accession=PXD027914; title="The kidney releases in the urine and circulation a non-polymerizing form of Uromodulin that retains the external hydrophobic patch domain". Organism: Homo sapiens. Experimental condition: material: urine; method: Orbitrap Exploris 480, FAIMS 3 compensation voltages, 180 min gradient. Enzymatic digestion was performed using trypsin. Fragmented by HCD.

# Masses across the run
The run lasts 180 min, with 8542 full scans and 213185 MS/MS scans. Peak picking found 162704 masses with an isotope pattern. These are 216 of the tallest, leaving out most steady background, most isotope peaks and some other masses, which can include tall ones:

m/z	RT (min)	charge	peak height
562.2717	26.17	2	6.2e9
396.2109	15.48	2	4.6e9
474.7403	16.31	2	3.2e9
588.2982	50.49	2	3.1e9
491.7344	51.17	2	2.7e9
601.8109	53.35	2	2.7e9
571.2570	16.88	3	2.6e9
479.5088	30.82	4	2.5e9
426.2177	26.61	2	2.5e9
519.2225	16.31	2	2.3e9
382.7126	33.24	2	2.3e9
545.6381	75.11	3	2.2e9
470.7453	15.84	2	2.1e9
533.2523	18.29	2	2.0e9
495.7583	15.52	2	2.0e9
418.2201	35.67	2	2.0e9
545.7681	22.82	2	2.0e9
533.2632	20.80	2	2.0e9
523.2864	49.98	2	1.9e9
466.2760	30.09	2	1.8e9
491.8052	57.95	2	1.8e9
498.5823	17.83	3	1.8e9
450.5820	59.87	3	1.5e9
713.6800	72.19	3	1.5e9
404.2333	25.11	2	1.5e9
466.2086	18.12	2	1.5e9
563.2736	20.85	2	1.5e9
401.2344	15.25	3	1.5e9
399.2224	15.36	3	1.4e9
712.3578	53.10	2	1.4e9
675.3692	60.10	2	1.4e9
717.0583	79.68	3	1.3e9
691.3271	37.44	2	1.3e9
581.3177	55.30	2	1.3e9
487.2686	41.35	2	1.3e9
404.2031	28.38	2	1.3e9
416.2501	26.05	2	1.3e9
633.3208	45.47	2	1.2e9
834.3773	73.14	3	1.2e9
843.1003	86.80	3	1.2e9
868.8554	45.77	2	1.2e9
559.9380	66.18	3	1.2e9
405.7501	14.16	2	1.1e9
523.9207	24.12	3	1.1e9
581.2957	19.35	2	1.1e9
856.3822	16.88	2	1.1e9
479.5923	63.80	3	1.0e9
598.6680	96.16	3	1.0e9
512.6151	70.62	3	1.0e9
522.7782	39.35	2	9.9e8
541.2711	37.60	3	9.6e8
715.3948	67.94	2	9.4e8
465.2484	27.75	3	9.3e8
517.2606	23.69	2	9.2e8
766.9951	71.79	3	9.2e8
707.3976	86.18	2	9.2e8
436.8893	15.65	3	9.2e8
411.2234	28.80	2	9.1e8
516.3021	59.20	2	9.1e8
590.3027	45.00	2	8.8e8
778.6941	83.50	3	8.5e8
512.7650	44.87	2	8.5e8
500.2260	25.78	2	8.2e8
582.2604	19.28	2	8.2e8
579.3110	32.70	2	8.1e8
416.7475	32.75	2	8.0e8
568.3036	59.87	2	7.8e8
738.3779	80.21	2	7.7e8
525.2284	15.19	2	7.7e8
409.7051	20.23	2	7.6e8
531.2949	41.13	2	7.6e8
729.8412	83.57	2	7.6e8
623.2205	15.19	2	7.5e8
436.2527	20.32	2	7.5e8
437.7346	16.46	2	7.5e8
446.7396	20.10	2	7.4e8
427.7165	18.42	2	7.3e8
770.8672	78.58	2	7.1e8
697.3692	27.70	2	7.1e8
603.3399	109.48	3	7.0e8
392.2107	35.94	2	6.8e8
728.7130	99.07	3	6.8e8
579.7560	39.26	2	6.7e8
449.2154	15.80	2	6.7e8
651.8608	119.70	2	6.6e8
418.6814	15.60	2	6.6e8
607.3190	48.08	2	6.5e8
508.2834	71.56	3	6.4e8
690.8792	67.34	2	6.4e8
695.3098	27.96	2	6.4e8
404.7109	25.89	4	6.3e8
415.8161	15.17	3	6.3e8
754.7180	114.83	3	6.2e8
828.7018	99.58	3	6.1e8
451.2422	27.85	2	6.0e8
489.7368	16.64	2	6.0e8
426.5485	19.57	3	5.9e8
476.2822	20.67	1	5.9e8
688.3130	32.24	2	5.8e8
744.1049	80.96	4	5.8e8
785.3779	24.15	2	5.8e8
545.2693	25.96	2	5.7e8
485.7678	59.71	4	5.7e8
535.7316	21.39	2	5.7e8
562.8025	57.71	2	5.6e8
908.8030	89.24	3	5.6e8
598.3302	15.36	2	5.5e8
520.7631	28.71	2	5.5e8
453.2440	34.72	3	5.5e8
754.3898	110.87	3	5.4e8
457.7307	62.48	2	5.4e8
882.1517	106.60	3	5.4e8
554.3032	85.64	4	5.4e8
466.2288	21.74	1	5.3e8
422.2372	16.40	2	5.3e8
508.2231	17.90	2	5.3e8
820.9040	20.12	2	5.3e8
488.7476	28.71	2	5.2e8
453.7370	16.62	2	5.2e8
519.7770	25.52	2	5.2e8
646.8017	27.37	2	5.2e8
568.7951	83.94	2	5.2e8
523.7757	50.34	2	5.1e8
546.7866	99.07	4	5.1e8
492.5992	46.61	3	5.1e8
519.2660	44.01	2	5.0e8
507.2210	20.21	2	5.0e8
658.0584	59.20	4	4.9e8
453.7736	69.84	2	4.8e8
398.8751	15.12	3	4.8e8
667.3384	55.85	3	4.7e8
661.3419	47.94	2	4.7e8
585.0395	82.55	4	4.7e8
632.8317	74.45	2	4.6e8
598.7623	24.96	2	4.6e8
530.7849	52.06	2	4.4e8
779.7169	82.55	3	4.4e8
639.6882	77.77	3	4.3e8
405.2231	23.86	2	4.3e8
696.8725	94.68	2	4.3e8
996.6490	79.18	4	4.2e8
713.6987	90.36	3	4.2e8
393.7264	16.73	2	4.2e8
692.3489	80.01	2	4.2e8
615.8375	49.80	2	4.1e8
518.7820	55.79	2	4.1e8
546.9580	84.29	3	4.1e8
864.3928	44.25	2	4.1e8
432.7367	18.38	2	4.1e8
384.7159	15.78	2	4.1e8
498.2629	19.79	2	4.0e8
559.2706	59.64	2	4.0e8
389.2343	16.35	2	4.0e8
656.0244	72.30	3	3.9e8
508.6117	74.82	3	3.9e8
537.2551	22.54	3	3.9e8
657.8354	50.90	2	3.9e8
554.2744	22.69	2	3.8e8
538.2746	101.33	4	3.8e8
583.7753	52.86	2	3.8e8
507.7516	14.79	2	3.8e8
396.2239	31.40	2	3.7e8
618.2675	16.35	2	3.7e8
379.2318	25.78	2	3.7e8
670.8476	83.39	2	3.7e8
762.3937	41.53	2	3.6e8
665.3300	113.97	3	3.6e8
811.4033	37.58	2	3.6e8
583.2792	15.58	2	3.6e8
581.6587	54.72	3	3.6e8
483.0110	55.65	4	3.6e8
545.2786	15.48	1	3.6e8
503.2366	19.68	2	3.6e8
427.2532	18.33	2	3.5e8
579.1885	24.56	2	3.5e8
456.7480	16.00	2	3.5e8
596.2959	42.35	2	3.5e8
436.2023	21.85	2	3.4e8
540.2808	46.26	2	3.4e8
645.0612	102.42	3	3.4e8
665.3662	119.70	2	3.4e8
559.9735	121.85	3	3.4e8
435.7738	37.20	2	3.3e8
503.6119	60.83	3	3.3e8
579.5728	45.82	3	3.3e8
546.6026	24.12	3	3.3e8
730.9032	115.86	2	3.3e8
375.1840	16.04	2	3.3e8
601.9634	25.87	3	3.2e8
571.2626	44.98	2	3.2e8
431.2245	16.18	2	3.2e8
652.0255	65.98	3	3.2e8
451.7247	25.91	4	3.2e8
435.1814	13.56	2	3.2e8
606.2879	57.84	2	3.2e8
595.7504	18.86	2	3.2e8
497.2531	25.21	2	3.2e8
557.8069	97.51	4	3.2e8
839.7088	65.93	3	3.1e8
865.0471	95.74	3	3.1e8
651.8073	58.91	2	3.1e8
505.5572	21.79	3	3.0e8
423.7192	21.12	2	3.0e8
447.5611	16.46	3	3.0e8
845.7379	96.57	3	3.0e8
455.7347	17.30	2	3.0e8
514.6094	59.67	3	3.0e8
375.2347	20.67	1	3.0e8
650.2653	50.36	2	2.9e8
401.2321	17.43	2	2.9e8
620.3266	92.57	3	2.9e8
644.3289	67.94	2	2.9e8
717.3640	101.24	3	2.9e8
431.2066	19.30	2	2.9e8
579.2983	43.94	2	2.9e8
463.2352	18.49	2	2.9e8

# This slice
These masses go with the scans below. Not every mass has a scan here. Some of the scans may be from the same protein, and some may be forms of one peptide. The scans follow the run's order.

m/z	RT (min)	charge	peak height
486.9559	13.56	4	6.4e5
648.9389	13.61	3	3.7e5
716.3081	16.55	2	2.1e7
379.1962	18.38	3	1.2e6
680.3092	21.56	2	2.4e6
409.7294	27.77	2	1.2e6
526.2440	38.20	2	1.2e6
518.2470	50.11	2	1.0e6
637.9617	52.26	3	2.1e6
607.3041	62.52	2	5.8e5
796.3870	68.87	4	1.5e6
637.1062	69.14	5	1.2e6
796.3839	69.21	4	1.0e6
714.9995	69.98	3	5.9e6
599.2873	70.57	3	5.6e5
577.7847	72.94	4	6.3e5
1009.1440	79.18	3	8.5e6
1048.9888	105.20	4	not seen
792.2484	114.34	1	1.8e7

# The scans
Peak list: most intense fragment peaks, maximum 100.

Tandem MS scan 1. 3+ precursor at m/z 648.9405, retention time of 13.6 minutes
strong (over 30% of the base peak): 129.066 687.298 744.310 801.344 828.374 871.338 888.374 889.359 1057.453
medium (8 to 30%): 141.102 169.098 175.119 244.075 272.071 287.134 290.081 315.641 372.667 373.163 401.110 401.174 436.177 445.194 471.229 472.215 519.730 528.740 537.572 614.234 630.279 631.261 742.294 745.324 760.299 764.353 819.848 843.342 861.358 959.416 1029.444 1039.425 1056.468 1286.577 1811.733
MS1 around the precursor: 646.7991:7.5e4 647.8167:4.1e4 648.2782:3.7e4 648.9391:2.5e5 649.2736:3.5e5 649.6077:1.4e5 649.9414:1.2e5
Ions assigned:
175.119  y1 +R
472.215  y3 +C(cam)H
287.134  y4^2 +T
630.279  y5 +G
315.641  y5^2
687.298  y6 +G
744.310  y7 +G
372.667  y7^2
801.344  y8 +G
401.174  y8^2
888.374  y9 +S
959.416  y10 +A
1056.468  y11 +P
528.740  y11^2
828.374  y16^2
290.081  b2 +EC(cam)
760.299  b6
889.359  b7 +E
1057.453  b9 +PA
519.730  y11-H2O^2
819.848  y16-NH3^2
272.071  b2-H2O
401.110  b3-H2O
614.234  b5-H2O
742.294  b6-H2O
871.338  b7-H2O
436.177  b7-H2O^2
1039.425  b9-H2O
861.358  a7
1029.444  a9
141.102  int(PA-CO)
169.098  int(PA)
471.229  int(EGRQ)
Best hit: EC(cam)EGRQEPASGGGGTC(cam)HR 99%

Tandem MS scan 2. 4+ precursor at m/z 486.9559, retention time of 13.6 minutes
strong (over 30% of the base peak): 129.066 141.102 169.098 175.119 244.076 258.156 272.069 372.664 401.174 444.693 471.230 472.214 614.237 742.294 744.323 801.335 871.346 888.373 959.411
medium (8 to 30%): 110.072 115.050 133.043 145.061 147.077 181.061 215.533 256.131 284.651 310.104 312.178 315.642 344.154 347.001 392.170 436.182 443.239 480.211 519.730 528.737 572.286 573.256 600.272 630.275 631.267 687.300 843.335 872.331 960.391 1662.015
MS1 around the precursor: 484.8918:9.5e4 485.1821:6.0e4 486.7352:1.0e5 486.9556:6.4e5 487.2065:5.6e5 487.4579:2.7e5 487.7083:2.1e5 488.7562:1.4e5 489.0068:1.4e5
The same neutral mass as scan 1, in a different charge state and at about the same time. Recurring here: that scan's y6, y7, y7^2, y8, y8^2, y9, y10 and y11^2.
Ions assigned:
175.119  y1 +R
312.178  y2 +H
472.214  y3 +C(cam)
573.256  y4 +T
630.275  y5 +G
315.642  y5^2
687.300  y6 +G
344.154  y6^2
744.323  y7 +G
372.664  y7^2
801.335  y8 +G
401.174  y8^2
888.373  y9 +S
444.693  y9^2
959.411  y10 +A
480.211  y10^2
528.737  y11^2 +P
392.170  y8-H2O^2
436.182  y9-NH3^2
519.730  y11-H2O^2
272.069  b2-H2O
614.237  b5-H2O
742.294  b6-H2O
871.346  b7-H2O
872.331  b7-NH3
115.050  int(GG)
141.102  int(PA-CO)
145.061  int(SG)
169.098  int(PA)
256.131  int(PAS)
471.230  int(EGRQ)
110.072  imm(H)
133.043  imm(C(cam))
Best hit: EC(cam)EGRQEPASGGGGTC(cam)HR 99%

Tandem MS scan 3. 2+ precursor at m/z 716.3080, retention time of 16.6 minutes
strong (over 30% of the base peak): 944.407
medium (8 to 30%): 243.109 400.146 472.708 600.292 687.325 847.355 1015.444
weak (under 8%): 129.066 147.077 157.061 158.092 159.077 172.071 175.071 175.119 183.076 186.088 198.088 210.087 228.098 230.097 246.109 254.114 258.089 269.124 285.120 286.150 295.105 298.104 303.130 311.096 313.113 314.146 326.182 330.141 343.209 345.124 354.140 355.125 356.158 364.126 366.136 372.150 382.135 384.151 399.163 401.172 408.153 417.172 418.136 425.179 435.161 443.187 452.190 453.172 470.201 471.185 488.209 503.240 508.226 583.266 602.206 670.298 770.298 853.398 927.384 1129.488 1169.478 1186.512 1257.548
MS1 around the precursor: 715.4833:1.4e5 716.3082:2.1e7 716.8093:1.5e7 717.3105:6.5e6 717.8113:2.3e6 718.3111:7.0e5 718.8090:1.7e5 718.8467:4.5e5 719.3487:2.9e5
Ions assigned:
175.119  y1 +R
343.209  y3 +PA
503.240  y4 +C(cam)
600.292  y5 +P
687.325  y6 +S
847.355  y7 +C(cam)
944.407  y8 +P
472.708  y8^2
1015.444  y9 +A
508.226  y9^2
1129.488  y10 +N
1186.512  y11 +G
1257.548  y12 +A
175.071  b2 +SS
246.109  b3 +A
303.130  b4 +G
417.172  b5 +N
488.209  b6 +A
158.092  y1-NH3
326.182  y3-NH3
583.266  y5-NH3
670.298  y6-NH3
927.384  y8-NH3
1169.478  y11-NH3
157.061  b2-H2O
228.098  b3-H2O
285.120  b4-H2O
399.163  b5-H2O
400.146  b5-NH3
470.201  b6-H2O
471.185  b6-NH3
147.077  a2
129.066  int(AG)
159.077  int(SA)
172.071  int(GN)
186.088  int(NA)
230.097  int(PC(cam)-CO)
243.109  int(AGN)
258.089  int(PC(cam))
314.146  int(AGNA)
330.141  int(SAGN)
345.124  int(PC(cam)S)
602.206  int(PC(cam)SPC(cam))
Best hit: SSAGNAPC(cam)SPC(cam)PAR 99%

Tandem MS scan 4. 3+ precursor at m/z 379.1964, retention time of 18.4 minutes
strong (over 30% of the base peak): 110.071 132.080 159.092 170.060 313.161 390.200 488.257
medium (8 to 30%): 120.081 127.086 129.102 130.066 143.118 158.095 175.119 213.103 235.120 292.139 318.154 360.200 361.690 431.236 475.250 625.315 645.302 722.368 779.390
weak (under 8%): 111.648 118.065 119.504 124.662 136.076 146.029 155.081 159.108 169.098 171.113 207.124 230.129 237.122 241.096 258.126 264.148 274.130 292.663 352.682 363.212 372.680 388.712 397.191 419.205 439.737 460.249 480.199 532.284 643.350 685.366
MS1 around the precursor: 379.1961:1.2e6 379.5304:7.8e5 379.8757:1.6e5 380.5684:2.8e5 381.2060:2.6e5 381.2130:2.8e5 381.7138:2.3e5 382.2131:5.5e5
Ions assigned:
175.119  y1 +R
360.200  y3 +GQ
431.236  y4 +A
488.257  y5 +G
625.315  y6 +H
313.161  y6^2
722.368  y7 +P
361.690  y7^2
779.390  y8 +G
390.200  y8^2
439.737  y9^2 +V
475.250  y10^2 +A
258.126  b2 +WA
158.095  y1-NH3
230.129  a2
127.086  int(GP-CO)
143.118  int(AV-CO)
155.081  int(GP)
171.113  int(AV)
207.124  int(PH-CO)
235.120  int(PH)
292.139  int(GPH)
110.071  imm(H)
159.092  imm(W)
Best hit: WAVGPHGAGQR 99%

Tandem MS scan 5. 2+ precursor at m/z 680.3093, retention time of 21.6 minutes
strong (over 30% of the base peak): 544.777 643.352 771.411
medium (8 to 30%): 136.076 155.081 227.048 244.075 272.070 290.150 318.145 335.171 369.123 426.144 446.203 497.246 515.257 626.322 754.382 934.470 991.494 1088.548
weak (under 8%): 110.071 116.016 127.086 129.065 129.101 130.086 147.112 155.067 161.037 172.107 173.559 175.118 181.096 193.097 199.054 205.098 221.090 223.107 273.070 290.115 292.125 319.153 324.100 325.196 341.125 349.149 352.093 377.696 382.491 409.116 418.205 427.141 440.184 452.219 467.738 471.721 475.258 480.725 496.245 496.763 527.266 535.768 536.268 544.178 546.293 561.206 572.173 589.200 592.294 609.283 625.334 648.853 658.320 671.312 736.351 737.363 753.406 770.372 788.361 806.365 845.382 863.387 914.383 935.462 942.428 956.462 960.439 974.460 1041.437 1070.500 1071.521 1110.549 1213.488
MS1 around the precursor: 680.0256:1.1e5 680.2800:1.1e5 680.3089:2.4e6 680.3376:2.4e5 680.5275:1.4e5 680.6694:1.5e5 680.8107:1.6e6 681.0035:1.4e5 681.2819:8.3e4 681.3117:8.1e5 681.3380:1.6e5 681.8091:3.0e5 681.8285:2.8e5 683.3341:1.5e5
Ions assigned:
147.112  y1 +K
475.258  y4 +RGD
546.293  y5 +A
643.352  y6 +P
771.411  y7 +Q
934.470  y8 +Y
467.738  y8^2
991.494  y9 +G
496.245  y9^2
1088.548  y10 +P
544.777  y10^2
272.070  b2 +C(cam)Q(-nh3)
369.123  b3 +P
426.144  b4 +G
589.200  b5 +Y
1213.488  b11
129.101  y1-H2O
130.086  y1-NH3
625.334  y6-H2O
626.322  y6-NH3
753.406  y7-H2O
754.382  y7-NH3
377.696  y7-NH3^2
974.460  y9-NH3
1071.521  y10-NH3
535.768  y10-H2O^2
536.268  y10-NH3^2
352.093  b3-NH3
409.116  b4-NH3
572.173  b5-NH3
244.075  a2
341.125  a3
671.312  p-H2O^2
127.086  int(PG-CO)
155.081  int(PG)
193.097  int(GY-CO)
221.090  int(GY)
318.145  int(PGY)
325.196  int(PAR)
349.149  int(GYQ)
446.203  int(PGYQ)
497.246  int(PARGD)
136.076  imm(Y)
Best hit: C(cam)Q(-nh3)PGYQPARGDK 90%

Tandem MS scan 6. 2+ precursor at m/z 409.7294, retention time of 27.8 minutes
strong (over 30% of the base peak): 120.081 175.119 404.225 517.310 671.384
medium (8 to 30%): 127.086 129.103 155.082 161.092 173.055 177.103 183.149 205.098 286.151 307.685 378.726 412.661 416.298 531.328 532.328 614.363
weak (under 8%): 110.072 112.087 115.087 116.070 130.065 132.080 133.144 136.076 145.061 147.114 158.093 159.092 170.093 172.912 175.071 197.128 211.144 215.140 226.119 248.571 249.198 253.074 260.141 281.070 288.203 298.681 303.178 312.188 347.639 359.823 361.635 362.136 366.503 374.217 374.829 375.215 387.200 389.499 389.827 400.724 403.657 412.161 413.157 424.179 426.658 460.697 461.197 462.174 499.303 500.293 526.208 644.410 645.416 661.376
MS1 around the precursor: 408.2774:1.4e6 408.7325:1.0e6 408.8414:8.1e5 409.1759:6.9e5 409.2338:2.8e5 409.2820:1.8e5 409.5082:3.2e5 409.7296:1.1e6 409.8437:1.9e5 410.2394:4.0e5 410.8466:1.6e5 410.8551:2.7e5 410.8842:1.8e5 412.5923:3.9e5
Ions assigned:
175.119  y1 +R
303.178  y2 +Q
404.225  y3 +T
517.310  y4 +L
614.363  y5 +P
307.685  y5^2
671.384  y6 +G
205.098  b2 +FG
158.093  y1-NH3
286.151  y2-NH3
387.200  y3-NH3
499.303  y4-H2O
298.681  y5-H2O^2
177.103  a2
400.724  p-H2O^2
127.086  int(GP-CO)
155.082  int(GP)
183.149  int(PL-CO)
197.128  int(LT-H2O)
211.144  int(PL)
215.140  int(LT)
112.087  imm(R-NH3)
120.081  imm(F)
Best hit: FGPLTQR 99%

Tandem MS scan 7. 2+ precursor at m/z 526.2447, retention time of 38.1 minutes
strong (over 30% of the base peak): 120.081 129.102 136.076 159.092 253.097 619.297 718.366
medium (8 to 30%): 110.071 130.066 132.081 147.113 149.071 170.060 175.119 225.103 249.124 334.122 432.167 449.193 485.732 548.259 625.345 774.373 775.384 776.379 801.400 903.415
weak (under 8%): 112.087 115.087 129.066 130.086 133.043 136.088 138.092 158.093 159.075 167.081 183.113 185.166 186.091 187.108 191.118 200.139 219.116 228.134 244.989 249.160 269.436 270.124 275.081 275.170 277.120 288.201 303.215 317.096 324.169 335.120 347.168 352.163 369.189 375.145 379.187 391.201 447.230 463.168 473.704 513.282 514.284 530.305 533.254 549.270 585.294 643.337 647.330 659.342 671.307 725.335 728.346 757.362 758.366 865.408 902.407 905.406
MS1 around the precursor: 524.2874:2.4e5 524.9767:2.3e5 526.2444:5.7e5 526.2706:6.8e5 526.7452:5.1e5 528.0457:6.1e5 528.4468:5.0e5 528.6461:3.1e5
Ions assigned:
175.119  y1 +R
449.193  y4 +GGC(cam)
225.103  y4^2
548.259  y5 +V
619.297  y6 +A
718.366  y7 +V
865.408  y8 +M(ox)
334.122  b2 +WM(ox)
158.093  y1-NH3
375.145  y3-NH3
432.167  y4-NH3
801.400  y8-CH4SO
270.124  b2-CH4SO
369.189  b3-CH4SO
228.134  int(AVG)
275.081  int(GGC(cam))
112.087  imm(R-NH3)
133.043  imm(C(cam))
159.092  imm(W)
Best hit: WM(ox)VAVGGC(cam)R 99%

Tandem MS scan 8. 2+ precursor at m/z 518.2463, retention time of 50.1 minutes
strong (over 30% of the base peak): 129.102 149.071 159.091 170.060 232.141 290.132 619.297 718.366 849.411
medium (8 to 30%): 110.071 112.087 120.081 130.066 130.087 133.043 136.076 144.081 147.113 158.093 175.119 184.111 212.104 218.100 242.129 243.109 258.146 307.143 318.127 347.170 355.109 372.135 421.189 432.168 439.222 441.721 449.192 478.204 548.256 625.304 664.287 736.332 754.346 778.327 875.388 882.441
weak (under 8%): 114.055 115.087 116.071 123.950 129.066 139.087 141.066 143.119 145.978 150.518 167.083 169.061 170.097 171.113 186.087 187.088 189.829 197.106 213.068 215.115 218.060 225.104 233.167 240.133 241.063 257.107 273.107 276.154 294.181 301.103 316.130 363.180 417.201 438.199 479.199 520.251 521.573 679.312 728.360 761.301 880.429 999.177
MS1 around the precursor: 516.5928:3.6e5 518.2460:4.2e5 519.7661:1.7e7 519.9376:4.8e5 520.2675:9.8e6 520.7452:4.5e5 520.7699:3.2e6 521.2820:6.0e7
Compared with scan 7, this peptide measures about 16.00 Da lighter. The peaks in common include scan 7's y1, y4, y5, y6 and y7. Shifted by that mass: scan 7's b2 to 318.127, y8 to 849.411.
Ions assigned:
175.119  y1 +R
449.192  y4 +GGC(cam)
548.256  y5 +V
619.297  y6 +A
718.366  y7 +V
849.411  y8 +M
318.127  b2 +WM
158.093  y1-NH3
432.168  y4-NH3
290.132  a2
112.087  imm(R-NH3)
133.043  imm(C(cam))
159.091  imm(W)
Best hit: WMVAVGGC(cam)R 99%

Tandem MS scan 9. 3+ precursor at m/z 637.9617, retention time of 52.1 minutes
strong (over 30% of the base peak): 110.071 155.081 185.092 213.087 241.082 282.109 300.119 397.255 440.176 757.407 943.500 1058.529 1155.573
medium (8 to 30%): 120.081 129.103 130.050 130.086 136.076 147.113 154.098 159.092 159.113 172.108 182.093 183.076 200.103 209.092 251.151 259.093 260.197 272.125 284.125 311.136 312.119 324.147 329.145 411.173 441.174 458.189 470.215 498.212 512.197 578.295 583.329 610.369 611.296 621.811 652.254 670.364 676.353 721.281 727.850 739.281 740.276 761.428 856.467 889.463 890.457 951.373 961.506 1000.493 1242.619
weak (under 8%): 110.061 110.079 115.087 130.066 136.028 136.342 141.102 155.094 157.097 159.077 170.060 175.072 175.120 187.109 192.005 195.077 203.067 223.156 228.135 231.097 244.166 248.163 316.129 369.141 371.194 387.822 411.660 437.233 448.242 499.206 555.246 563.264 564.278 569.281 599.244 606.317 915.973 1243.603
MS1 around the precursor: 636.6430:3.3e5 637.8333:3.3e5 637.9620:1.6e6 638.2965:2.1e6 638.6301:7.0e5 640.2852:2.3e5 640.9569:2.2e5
Ions assigned:
147.113  y1 +K
260.197  y2 +L
397.255  y3 +H
583.329  y4 +W
670.364  y5 +S
757.407  y6 +S
856.467  y7 +V
943.500  y8 +S
1058.529  y9 +D
1155.573  y10 +P
578.295  y10^2
1242.619  y11 +S
621.811  y11^2
727.850  y13^2 +PD
200.103  b2 +QA
329.145  b3 +E
458.189  b4 +E
555.246  b5 +P
129.103  y1-H2O
130.086  y1-NH3
569.281  y10-H2O^2
182.093  b2-H2O
183.076  b2-NH3
311.136  b3-H2O
312.119  b3-NH3
440.176  b4-H2O
652.254  b6-H2O
739.281  b7-H2O
740.276  b7-NH3
951.373  b9-H2O
172.108  a2
157.097  int(SP-CO)
159.113  int(SV-CO)
175.072  int(SS)
185.092  int(SP)
187.109  int(SV)
203.067  int(DS)
213.087  int(PD)
223.156  int(HL-CO)
231.097  int(EE-CO)
241.082  int(EE-H2O)
251.151  int(HL)
259.093  int(EE)
282.109  int(PDS-H2O)
300.119  int(PDS)
324.147  int(WH)
437.233  int(WHL)
498.212  int(SSWH)
512.197  int(PDSPD)
110.071  imm(H)
159.092  imm(W)
Best hit: QAEEPDSPDSVSSWHLK 99%

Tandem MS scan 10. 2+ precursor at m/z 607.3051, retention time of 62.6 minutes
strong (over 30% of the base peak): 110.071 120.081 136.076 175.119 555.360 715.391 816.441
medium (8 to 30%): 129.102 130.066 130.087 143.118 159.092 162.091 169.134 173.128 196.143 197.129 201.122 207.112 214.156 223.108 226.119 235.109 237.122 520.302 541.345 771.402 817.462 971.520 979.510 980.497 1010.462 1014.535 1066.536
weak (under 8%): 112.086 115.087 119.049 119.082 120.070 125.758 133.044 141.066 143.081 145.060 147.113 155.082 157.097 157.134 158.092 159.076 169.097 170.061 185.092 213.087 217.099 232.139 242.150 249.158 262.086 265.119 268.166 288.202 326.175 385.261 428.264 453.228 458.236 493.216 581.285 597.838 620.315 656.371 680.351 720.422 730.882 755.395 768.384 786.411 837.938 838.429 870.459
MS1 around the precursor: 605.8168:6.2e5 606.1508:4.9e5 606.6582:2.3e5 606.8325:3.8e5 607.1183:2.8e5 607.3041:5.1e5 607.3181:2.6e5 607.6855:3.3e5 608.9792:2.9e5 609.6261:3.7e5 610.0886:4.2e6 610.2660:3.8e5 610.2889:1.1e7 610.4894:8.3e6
Ions assigned:
175.119  y1 +R
288.202  y2 +L
555.360  y5 +PAV
715.391  y6 +C(cam)
816.441  y7 +T
979.510  y8 +Y
1066.536  y9 +S
235.109  b2 +FS
158.092  y1-NH3
217.099  b2-H2O
207.112  a2
169.097  int(PA)
237.122  int(YT-CO)
262.086  int(TC(cam))
265.119  int(YT)
268.166  int(PAV)
112.086  imm(R-NH3)
120.081  imm(F)
133.044  imm(C(cam))
136.076  imm(Y)
Best hit: FSYTC(cam)PAVLR 99%

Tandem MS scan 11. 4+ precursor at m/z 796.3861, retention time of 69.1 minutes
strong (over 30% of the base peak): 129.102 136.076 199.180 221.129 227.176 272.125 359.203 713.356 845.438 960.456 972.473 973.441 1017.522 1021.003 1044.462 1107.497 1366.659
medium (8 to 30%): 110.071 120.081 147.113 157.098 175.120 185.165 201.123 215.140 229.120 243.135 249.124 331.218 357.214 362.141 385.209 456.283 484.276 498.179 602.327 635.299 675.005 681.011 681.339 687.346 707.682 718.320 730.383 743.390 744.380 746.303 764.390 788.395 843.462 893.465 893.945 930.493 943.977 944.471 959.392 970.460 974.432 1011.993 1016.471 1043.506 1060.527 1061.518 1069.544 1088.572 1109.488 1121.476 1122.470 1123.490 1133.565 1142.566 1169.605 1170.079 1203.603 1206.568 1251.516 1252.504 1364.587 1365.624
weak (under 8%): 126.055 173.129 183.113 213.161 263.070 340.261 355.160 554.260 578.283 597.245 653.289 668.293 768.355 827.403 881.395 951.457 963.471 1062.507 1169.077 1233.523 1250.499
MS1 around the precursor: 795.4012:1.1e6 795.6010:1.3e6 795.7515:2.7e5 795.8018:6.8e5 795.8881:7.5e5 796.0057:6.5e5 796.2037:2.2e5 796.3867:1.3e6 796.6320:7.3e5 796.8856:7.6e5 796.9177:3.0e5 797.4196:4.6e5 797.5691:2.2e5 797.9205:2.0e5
Ions assigned:
175.120  y1 +R
331.218  y2 +R
843.462  y6
743.390  y11^2
943.977  y15^2
972.473  y16^2 +G
1021.003  y17^2 +P
681.011  y17^3
1069.544  y18^2 +P
713.356  y18^3
1133.565  y20^2 +GA
1169.077  y21^2 +A
249.124  b2 +TF
746.303  b6
1044.462  b10
963.471  y16-H2O^2
1011.993  y17-H2O^2
1060.527  y18-H2O^2
1123.490  b11-H2O
718.320  b15-H2O^2
221.129  a2
1016.471  a10
498.179  int(EAC(cam)H)
110.071  imm(H)
120.081  imm(F)
944.471  y15^2 M+1
Best hit: TFEAC(cam)HVAGAPPGTGQDNWLQTHFVERR with an M+1 precursor 90%

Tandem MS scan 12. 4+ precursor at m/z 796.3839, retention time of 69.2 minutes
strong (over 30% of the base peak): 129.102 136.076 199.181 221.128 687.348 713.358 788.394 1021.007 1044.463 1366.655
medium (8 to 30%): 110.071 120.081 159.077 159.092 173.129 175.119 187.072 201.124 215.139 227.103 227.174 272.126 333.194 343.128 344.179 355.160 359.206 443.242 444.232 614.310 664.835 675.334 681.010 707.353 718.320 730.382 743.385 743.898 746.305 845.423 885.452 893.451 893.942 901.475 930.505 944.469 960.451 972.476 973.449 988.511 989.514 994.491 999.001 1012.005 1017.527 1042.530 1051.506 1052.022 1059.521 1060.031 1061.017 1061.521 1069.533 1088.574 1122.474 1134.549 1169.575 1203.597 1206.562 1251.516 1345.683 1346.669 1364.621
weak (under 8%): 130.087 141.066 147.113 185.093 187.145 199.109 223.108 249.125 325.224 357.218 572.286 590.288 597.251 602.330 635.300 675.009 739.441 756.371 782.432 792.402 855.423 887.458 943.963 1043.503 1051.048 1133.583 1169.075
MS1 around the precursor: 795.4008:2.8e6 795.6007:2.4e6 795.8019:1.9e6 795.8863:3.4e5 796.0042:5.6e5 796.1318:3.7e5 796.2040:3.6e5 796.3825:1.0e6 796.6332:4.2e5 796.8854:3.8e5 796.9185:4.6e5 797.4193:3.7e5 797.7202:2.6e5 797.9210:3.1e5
Ions assigned:
175.119  y1 +R
743.385  y11^2
893.451  y14^2 +GQD
943.963  y15^2 +T
972.476  y16^2 +G
1021.007  y17^2 +P
681.010  y17^3
1069.533  y18^2 +P
713.358  y18^3
1169.075  y21^2 +AGA
249.125  b2 +TF
746.305  b6
1044.463  b10
443.242  y3-NH3
792.402  y12-NH3^2
1012.005  y17-H2O^2
1061.017  y18-NH3^2
718.320  b15-H2O^2
221.128  a2
110.071  imm(H)
120.081  imm(F)
159.092  imm(W)
944.469  y15^2 M+1
1061.521  y18-NH3^2 M+1
1169.575  y21^2 M+1
Best hit: TFEAC(cam)HVAGAPPGTGQDNWLQTHFVERR with an M+1 precursor 90%

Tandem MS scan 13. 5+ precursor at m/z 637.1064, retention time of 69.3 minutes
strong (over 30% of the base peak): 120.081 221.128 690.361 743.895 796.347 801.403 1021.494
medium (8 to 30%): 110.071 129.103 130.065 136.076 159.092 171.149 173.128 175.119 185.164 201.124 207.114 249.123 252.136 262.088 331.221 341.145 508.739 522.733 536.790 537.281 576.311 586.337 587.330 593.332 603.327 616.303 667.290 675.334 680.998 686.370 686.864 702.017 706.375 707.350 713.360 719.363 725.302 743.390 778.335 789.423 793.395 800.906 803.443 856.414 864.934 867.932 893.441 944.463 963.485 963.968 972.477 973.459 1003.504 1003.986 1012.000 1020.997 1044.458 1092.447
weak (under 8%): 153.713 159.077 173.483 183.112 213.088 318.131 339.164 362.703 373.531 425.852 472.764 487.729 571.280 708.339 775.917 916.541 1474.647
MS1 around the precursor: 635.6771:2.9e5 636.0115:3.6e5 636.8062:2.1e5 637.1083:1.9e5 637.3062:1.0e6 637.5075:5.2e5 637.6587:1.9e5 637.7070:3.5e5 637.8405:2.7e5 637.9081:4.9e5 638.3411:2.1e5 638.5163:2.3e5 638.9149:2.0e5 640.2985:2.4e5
Ions assigned:
175.119  y1 +R
331.221  y2 +R
472.764  y7^2
536.790  y8^2 +Q
593.332  y9^2 +L
686.370  y10^2 +W
743.390  y11^2 +N
800.906  y12^2 +D
864.934  y13^2 +Q
893.441  y14^2 +G
972.477  y16^2 +GT
1020.997  y17^2 +P
680.998  y17^3
713.360  y18^3 +P
249.123  b2 +TF
1044.458  b10
522.733  b10^2
856.414  y13-NH3^2
963.485  y16-H2O^2
963.968  y16-NH3^2
1012.000  y17-H2O^2
221.128  a2
159.077  int(GT)
252.136  int(PPG)
110.071  imm(H)
120.081  imm(F)
159.092  imm(W)
743.895  y11^2 M+1
801.403  y12^2 M+1
1021.494  y17^2 M+1
Best hit: TFEAC(cam)HVAGAPPGTGQDNWLQTHFVERR 99%

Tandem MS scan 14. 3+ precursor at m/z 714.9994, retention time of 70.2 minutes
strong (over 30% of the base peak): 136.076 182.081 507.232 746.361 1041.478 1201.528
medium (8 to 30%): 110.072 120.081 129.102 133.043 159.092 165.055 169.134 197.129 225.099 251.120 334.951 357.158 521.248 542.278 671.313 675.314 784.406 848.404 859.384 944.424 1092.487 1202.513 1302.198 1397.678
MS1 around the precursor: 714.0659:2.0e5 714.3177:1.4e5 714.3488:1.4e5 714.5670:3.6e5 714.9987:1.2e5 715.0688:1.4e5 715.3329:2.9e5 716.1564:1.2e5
Ions assigned:
542.278  y4
671.313  y5 +E
784.406  y6 +L
944.424  y7 +C(cam)
1041.478  y8 +P
521.248  y8^2
1201.528  y9 +C(cam)
225.099  b2 +SH
507.232  b5 +APN
675.314  b7 +PA
746.361  b8 +A
169.134  int(PV-CO)
197.129  int(PV)
357.158  int(PVC(cam))
110.072  imm(H)
120.081  imm(F)
133.043  imm(C(cam))
136.076  imm(Y)
Best hit: SHAPNPAAPVC(cam)PC(cam)LEGFYR 99%

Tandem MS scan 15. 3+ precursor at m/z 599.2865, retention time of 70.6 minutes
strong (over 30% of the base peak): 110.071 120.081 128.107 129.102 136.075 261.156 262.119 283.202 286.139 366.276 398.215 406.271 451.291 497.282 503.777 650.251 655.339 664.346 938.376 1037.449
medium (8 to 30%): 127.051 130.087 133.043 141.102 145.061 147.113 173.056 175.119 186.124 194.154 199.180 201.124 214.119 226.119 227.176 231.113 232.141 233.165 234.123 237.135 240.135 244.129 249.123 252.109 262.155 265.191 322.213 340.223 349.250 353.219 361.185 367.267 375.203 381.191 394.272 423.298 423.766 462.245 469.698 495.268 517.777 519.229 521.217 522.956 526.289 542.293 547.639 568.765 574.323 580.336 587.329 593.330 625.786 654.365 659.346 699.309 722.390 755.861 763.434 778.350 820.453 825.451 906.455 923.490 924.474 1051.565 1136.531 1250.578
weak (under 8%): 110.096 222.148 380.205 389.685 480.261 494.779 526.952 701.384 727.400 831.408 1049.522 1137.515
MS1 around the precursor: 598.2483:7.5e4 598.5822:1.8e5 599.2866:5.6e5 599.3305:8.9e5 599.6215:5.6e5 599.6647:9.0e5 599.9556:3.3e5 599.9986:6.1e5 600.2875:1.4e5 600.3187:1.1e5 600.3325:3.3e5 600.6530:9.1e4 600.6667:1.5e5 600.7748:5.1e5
Ions assigned:
175.119  y1 +R
232.141  y2 +G
361.185  y3 +E
521.217  y4 +C(cam)
650.251  y5 +E
778.350  y6 +K
389.685  y6^2
938.376  y7 +C(cam)
469.698  y7^2
1037.449  y8 +V
519.229  y8^2
1136.531  y9 +V
568.765  y9^2
1250.578  y10 +N
625.786  y10^2
699.309  y11^2 +F
755.861  y12^2 +L
173.056  b2 +GD
286.139  b3 +L
252.109  y4-H2O^2
145.061  a2
375.203  int(LFN)
120.081  imm(F)
133.043  imm(C(cam))
Best hit: GDLLFNVVC(cam)KEC(cam)EGR 99%

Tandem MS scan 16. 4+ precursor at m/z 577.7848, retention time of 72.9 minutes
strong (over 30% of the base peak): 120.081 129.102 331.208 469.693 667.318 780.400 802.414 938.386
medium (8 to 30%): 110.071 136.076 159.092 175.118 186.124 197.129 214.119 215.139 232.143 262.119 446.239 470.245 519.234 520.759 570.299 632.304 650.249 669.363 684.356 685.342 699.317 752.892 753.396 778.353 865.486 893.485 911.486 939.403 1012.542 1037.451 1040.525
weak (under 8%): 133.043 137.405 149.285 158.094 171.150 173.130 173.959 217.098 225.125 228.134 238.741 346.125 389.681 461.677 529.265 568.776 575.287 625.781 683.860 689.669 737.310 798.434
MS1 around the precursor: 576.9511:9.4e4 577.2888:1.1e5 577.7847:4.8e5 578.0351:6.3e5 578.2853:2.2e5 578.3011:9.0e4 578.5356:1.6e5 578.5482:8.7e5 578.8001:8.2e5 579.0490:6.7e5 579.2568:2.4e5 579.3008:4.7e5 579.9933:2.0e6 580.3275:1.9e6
Relative to scan 15, the neutral mass is about 512.27 Da heavier. The peaks in common include scan 15's y6, y6^2, y7, y7^2, y8, y8^2, y10^2 and y11^2.
Ions assigned:
175.118  y1 +R
232.143  y2 +G
650.249  y5 +EC(cam)E
778.353  y6 +K
389.681  y6^2
938.386  y7 +C(cam)
469.693  y7^2
1037.451  y8 +V
519.234  y8^2
625.781  y10^2 +NV
699.317  y11^2 +F
570.299  b6
911.486  b9 +DLL
158.094  y1-NH3
225.125  b2-H2O
667.318  b7-H2O
780.400  b8-H2O
893.485  b9-H2O
215.139  a2
186.124  int(NV-CO)
214.119  int(NV)
228.134  int(LGG)
262.119  int(FN)
120.081  imm(F)
133.043  imm(C(cam))
Best hit: ELGGRGDLLFNVVC(cam)KEC(cam)EGR 90%

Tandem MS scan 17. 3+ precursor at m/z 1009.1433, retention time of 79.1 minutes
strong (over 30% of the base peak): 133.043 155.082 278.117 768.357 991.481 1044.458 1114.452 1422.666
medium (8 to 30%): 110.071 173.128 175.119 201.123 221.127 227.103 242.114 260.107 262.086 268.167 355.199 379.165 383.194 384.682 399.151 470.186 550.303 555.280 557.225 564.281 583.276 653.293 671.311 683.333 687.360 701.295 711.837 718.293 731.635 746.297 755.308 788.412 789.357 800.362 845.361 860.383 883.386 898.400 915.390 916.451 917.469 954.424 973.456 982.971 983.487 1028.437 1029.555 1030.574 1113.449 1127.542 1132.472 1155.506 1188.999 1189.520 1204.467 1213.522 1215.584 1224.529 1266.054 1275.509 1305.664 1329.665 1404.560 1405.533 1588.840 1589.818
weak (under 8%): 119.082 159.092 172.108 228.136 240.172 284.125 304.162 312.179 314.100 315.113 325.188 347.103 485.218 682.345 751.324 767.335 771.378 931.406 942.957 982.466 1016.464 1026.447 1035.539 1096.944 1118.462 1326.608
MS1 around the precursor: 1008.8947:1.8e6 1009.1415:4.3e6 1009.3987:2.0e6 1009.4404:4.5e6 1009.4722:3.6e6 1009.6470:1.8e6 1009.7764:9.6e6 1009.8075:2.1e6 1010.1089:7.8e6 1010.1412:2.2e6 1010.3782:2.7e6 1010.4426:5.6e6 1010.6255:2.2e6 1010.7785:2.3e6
Compared with scan 13, this peptide measures about 156.09 Da lighter. Recurring here: that scan's b10 and y1. Moved by the same mass, divided by the ion's charge: scan 13's y17^2 to 942.957 (y16^2 here).
Ions assigned:
175.119  y1 +R
304.162  y2 +E
550.303  y4 +FV
687.360  y5 +H
788.412  y6 +T
1029.555  y8 +LQ
1329.665  y10 +NW
942.957  y16^2
991.481  y17^2 +P
746.297  b6
845.361  b7 +V
1044.458  b10 +AGA
771.378  y6-NH3
982.466  y17-H2O^2
982.971  y17-NH3^2
898.400  b8-H2O
1026.447  b10-H2O
221.127  a2
1016.464  a10
228.136  int(VAG)
110.071  imm(H)
133.043  imm(C(cam))
159.092  imm(W)
Best hit: TFEAC(cam)HVAGAPPGTGQDNWLQTHFVER 90%

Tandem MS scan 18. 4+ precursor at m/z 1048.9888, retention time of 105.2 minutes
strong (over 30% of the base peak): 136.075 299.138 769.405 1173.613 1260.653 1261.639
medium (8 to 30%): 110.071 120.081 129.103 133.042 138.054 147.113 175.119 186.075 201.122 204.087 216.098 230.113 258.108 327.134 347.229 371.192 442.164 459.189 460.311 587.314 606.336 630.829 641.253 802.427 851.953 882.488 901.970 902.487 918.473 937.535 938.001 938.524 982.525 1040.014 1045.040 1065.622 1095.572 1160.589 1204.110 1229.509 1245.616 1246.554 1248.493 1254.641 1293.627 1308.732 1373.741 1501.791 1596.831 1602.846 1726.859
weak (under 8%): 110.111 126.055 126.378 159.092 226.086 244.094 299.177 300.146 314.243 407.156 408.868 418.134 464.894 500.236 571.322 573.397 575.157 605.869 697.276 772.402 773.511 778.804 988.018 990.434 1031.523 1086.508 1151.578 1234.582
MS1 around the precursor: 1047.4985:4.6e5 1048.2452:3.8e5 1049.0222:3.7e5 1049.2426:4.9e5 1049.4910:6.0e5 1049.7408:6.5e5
Ions assigned:
175.119  y1 +R
606.336  y5
769.405  y6 +Y
882.488  y7 +I
1173.613  y10 +PGH
587.314  y10^2
1260.653  y11 +S
630.829  y11^2
1373.741  y12 +L
1501.791  y13 +Q
1602.846  y14 +T
901.970  y16^2 +TV
988.018  y18^2 +TA
1045.040  y19^2 +N
1095.572  y20^2 +T
1031.523  y28^3
327.134  b2 +YY
442.164  b3 +D
641.253  b5 +QA
1151.578  y21-NH3^2
1245.616  y23-NH3^2
778.804  b13-NH3^2
299.138  a2
201.122  int(TV)
216.098  int(TN)
230.113  int(TQ)
244.094  int(DQ)
407.156  int(YDQ)
110.071  imm(H)
120.081  imm(F)
136.075  imm(Y)
Best hit: YYDQAEDESHSFTLTSETNTATVTQLSPGHIYGFQVR 90%

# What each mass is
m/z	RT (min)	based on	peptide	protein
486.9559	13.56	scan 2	EC(cam)EGRQEPASGGGGTC(cam)HR	EPHB6
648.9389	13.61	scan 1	EC(cam)EGRQEPASGGGGTC(cam)HR	EPHB6
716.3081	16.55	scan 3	SSAGNAPC(cam)SPC(cam)PAR	EPHB6
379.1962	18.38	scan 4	WAVGPHGAGQR	EPHB6
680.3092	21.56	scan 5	C(cam)Q(-nh3)PGYQPARGDK	EPHB6
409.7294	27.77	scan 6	FGPLTQR	EPHB6
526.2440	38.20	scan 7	WM(ox)VAVGGC(cam)R	EPHB6
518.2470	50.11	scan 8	WMVAVGGC(cam)R	EPHB6
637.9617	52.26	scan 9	QAEEPDSPDSVSSWHLK	EPHB6
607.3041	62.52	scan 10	FSYTC(cam)PAVLR	EPHB6
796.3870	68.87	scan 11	TFEAC(cam)HVAGAPPGTGQDNWLQTHFVERR with an M+1 precursor	EPHB6
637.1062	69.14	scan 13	TFEAC(cam)HVAGAPPGTGQDNWLQTHFVERR	EPHB6
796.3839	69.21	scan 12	TFEAC(cam)HVAGAPPGTGQDNWLQTHFVERR with an M+1 precursor	EPHB6
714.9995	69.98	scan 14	SHAPNPAAPVC(cam)PC(cam)LEGFYR	EPHB6
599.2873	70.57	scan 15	GDLLFNVVC(cam)KEC(cam)EGR	EPHB6
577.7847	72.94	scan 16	ELGGRGDLLFNVVC(cam)KEC(cam)EGR	EPHB6
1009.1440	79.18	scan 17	TFEAC(cam)HVAGAPPGTGQDNWLQTHFVER	EPHB6
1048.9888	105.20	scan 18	YYDQAEDESHSFTLTSETNTATVTQLSPGHIYGFQVR	EPHB6
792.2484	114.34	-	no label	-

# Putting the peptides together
- Scans 1, 2, 3, 4, 5, 6, 7, 8, 9, 10, 11, 12, 13, 14, 15, 16, 17 and 18: 14 peptides of Ephrin type-B receptor 6 (EPHB6, O15197). These scans cover residues 71-98, 134-150, 179-189, 201-207, 228-237, 292-312, 324-356, 394-426 and 525-561 of its 1021 residues.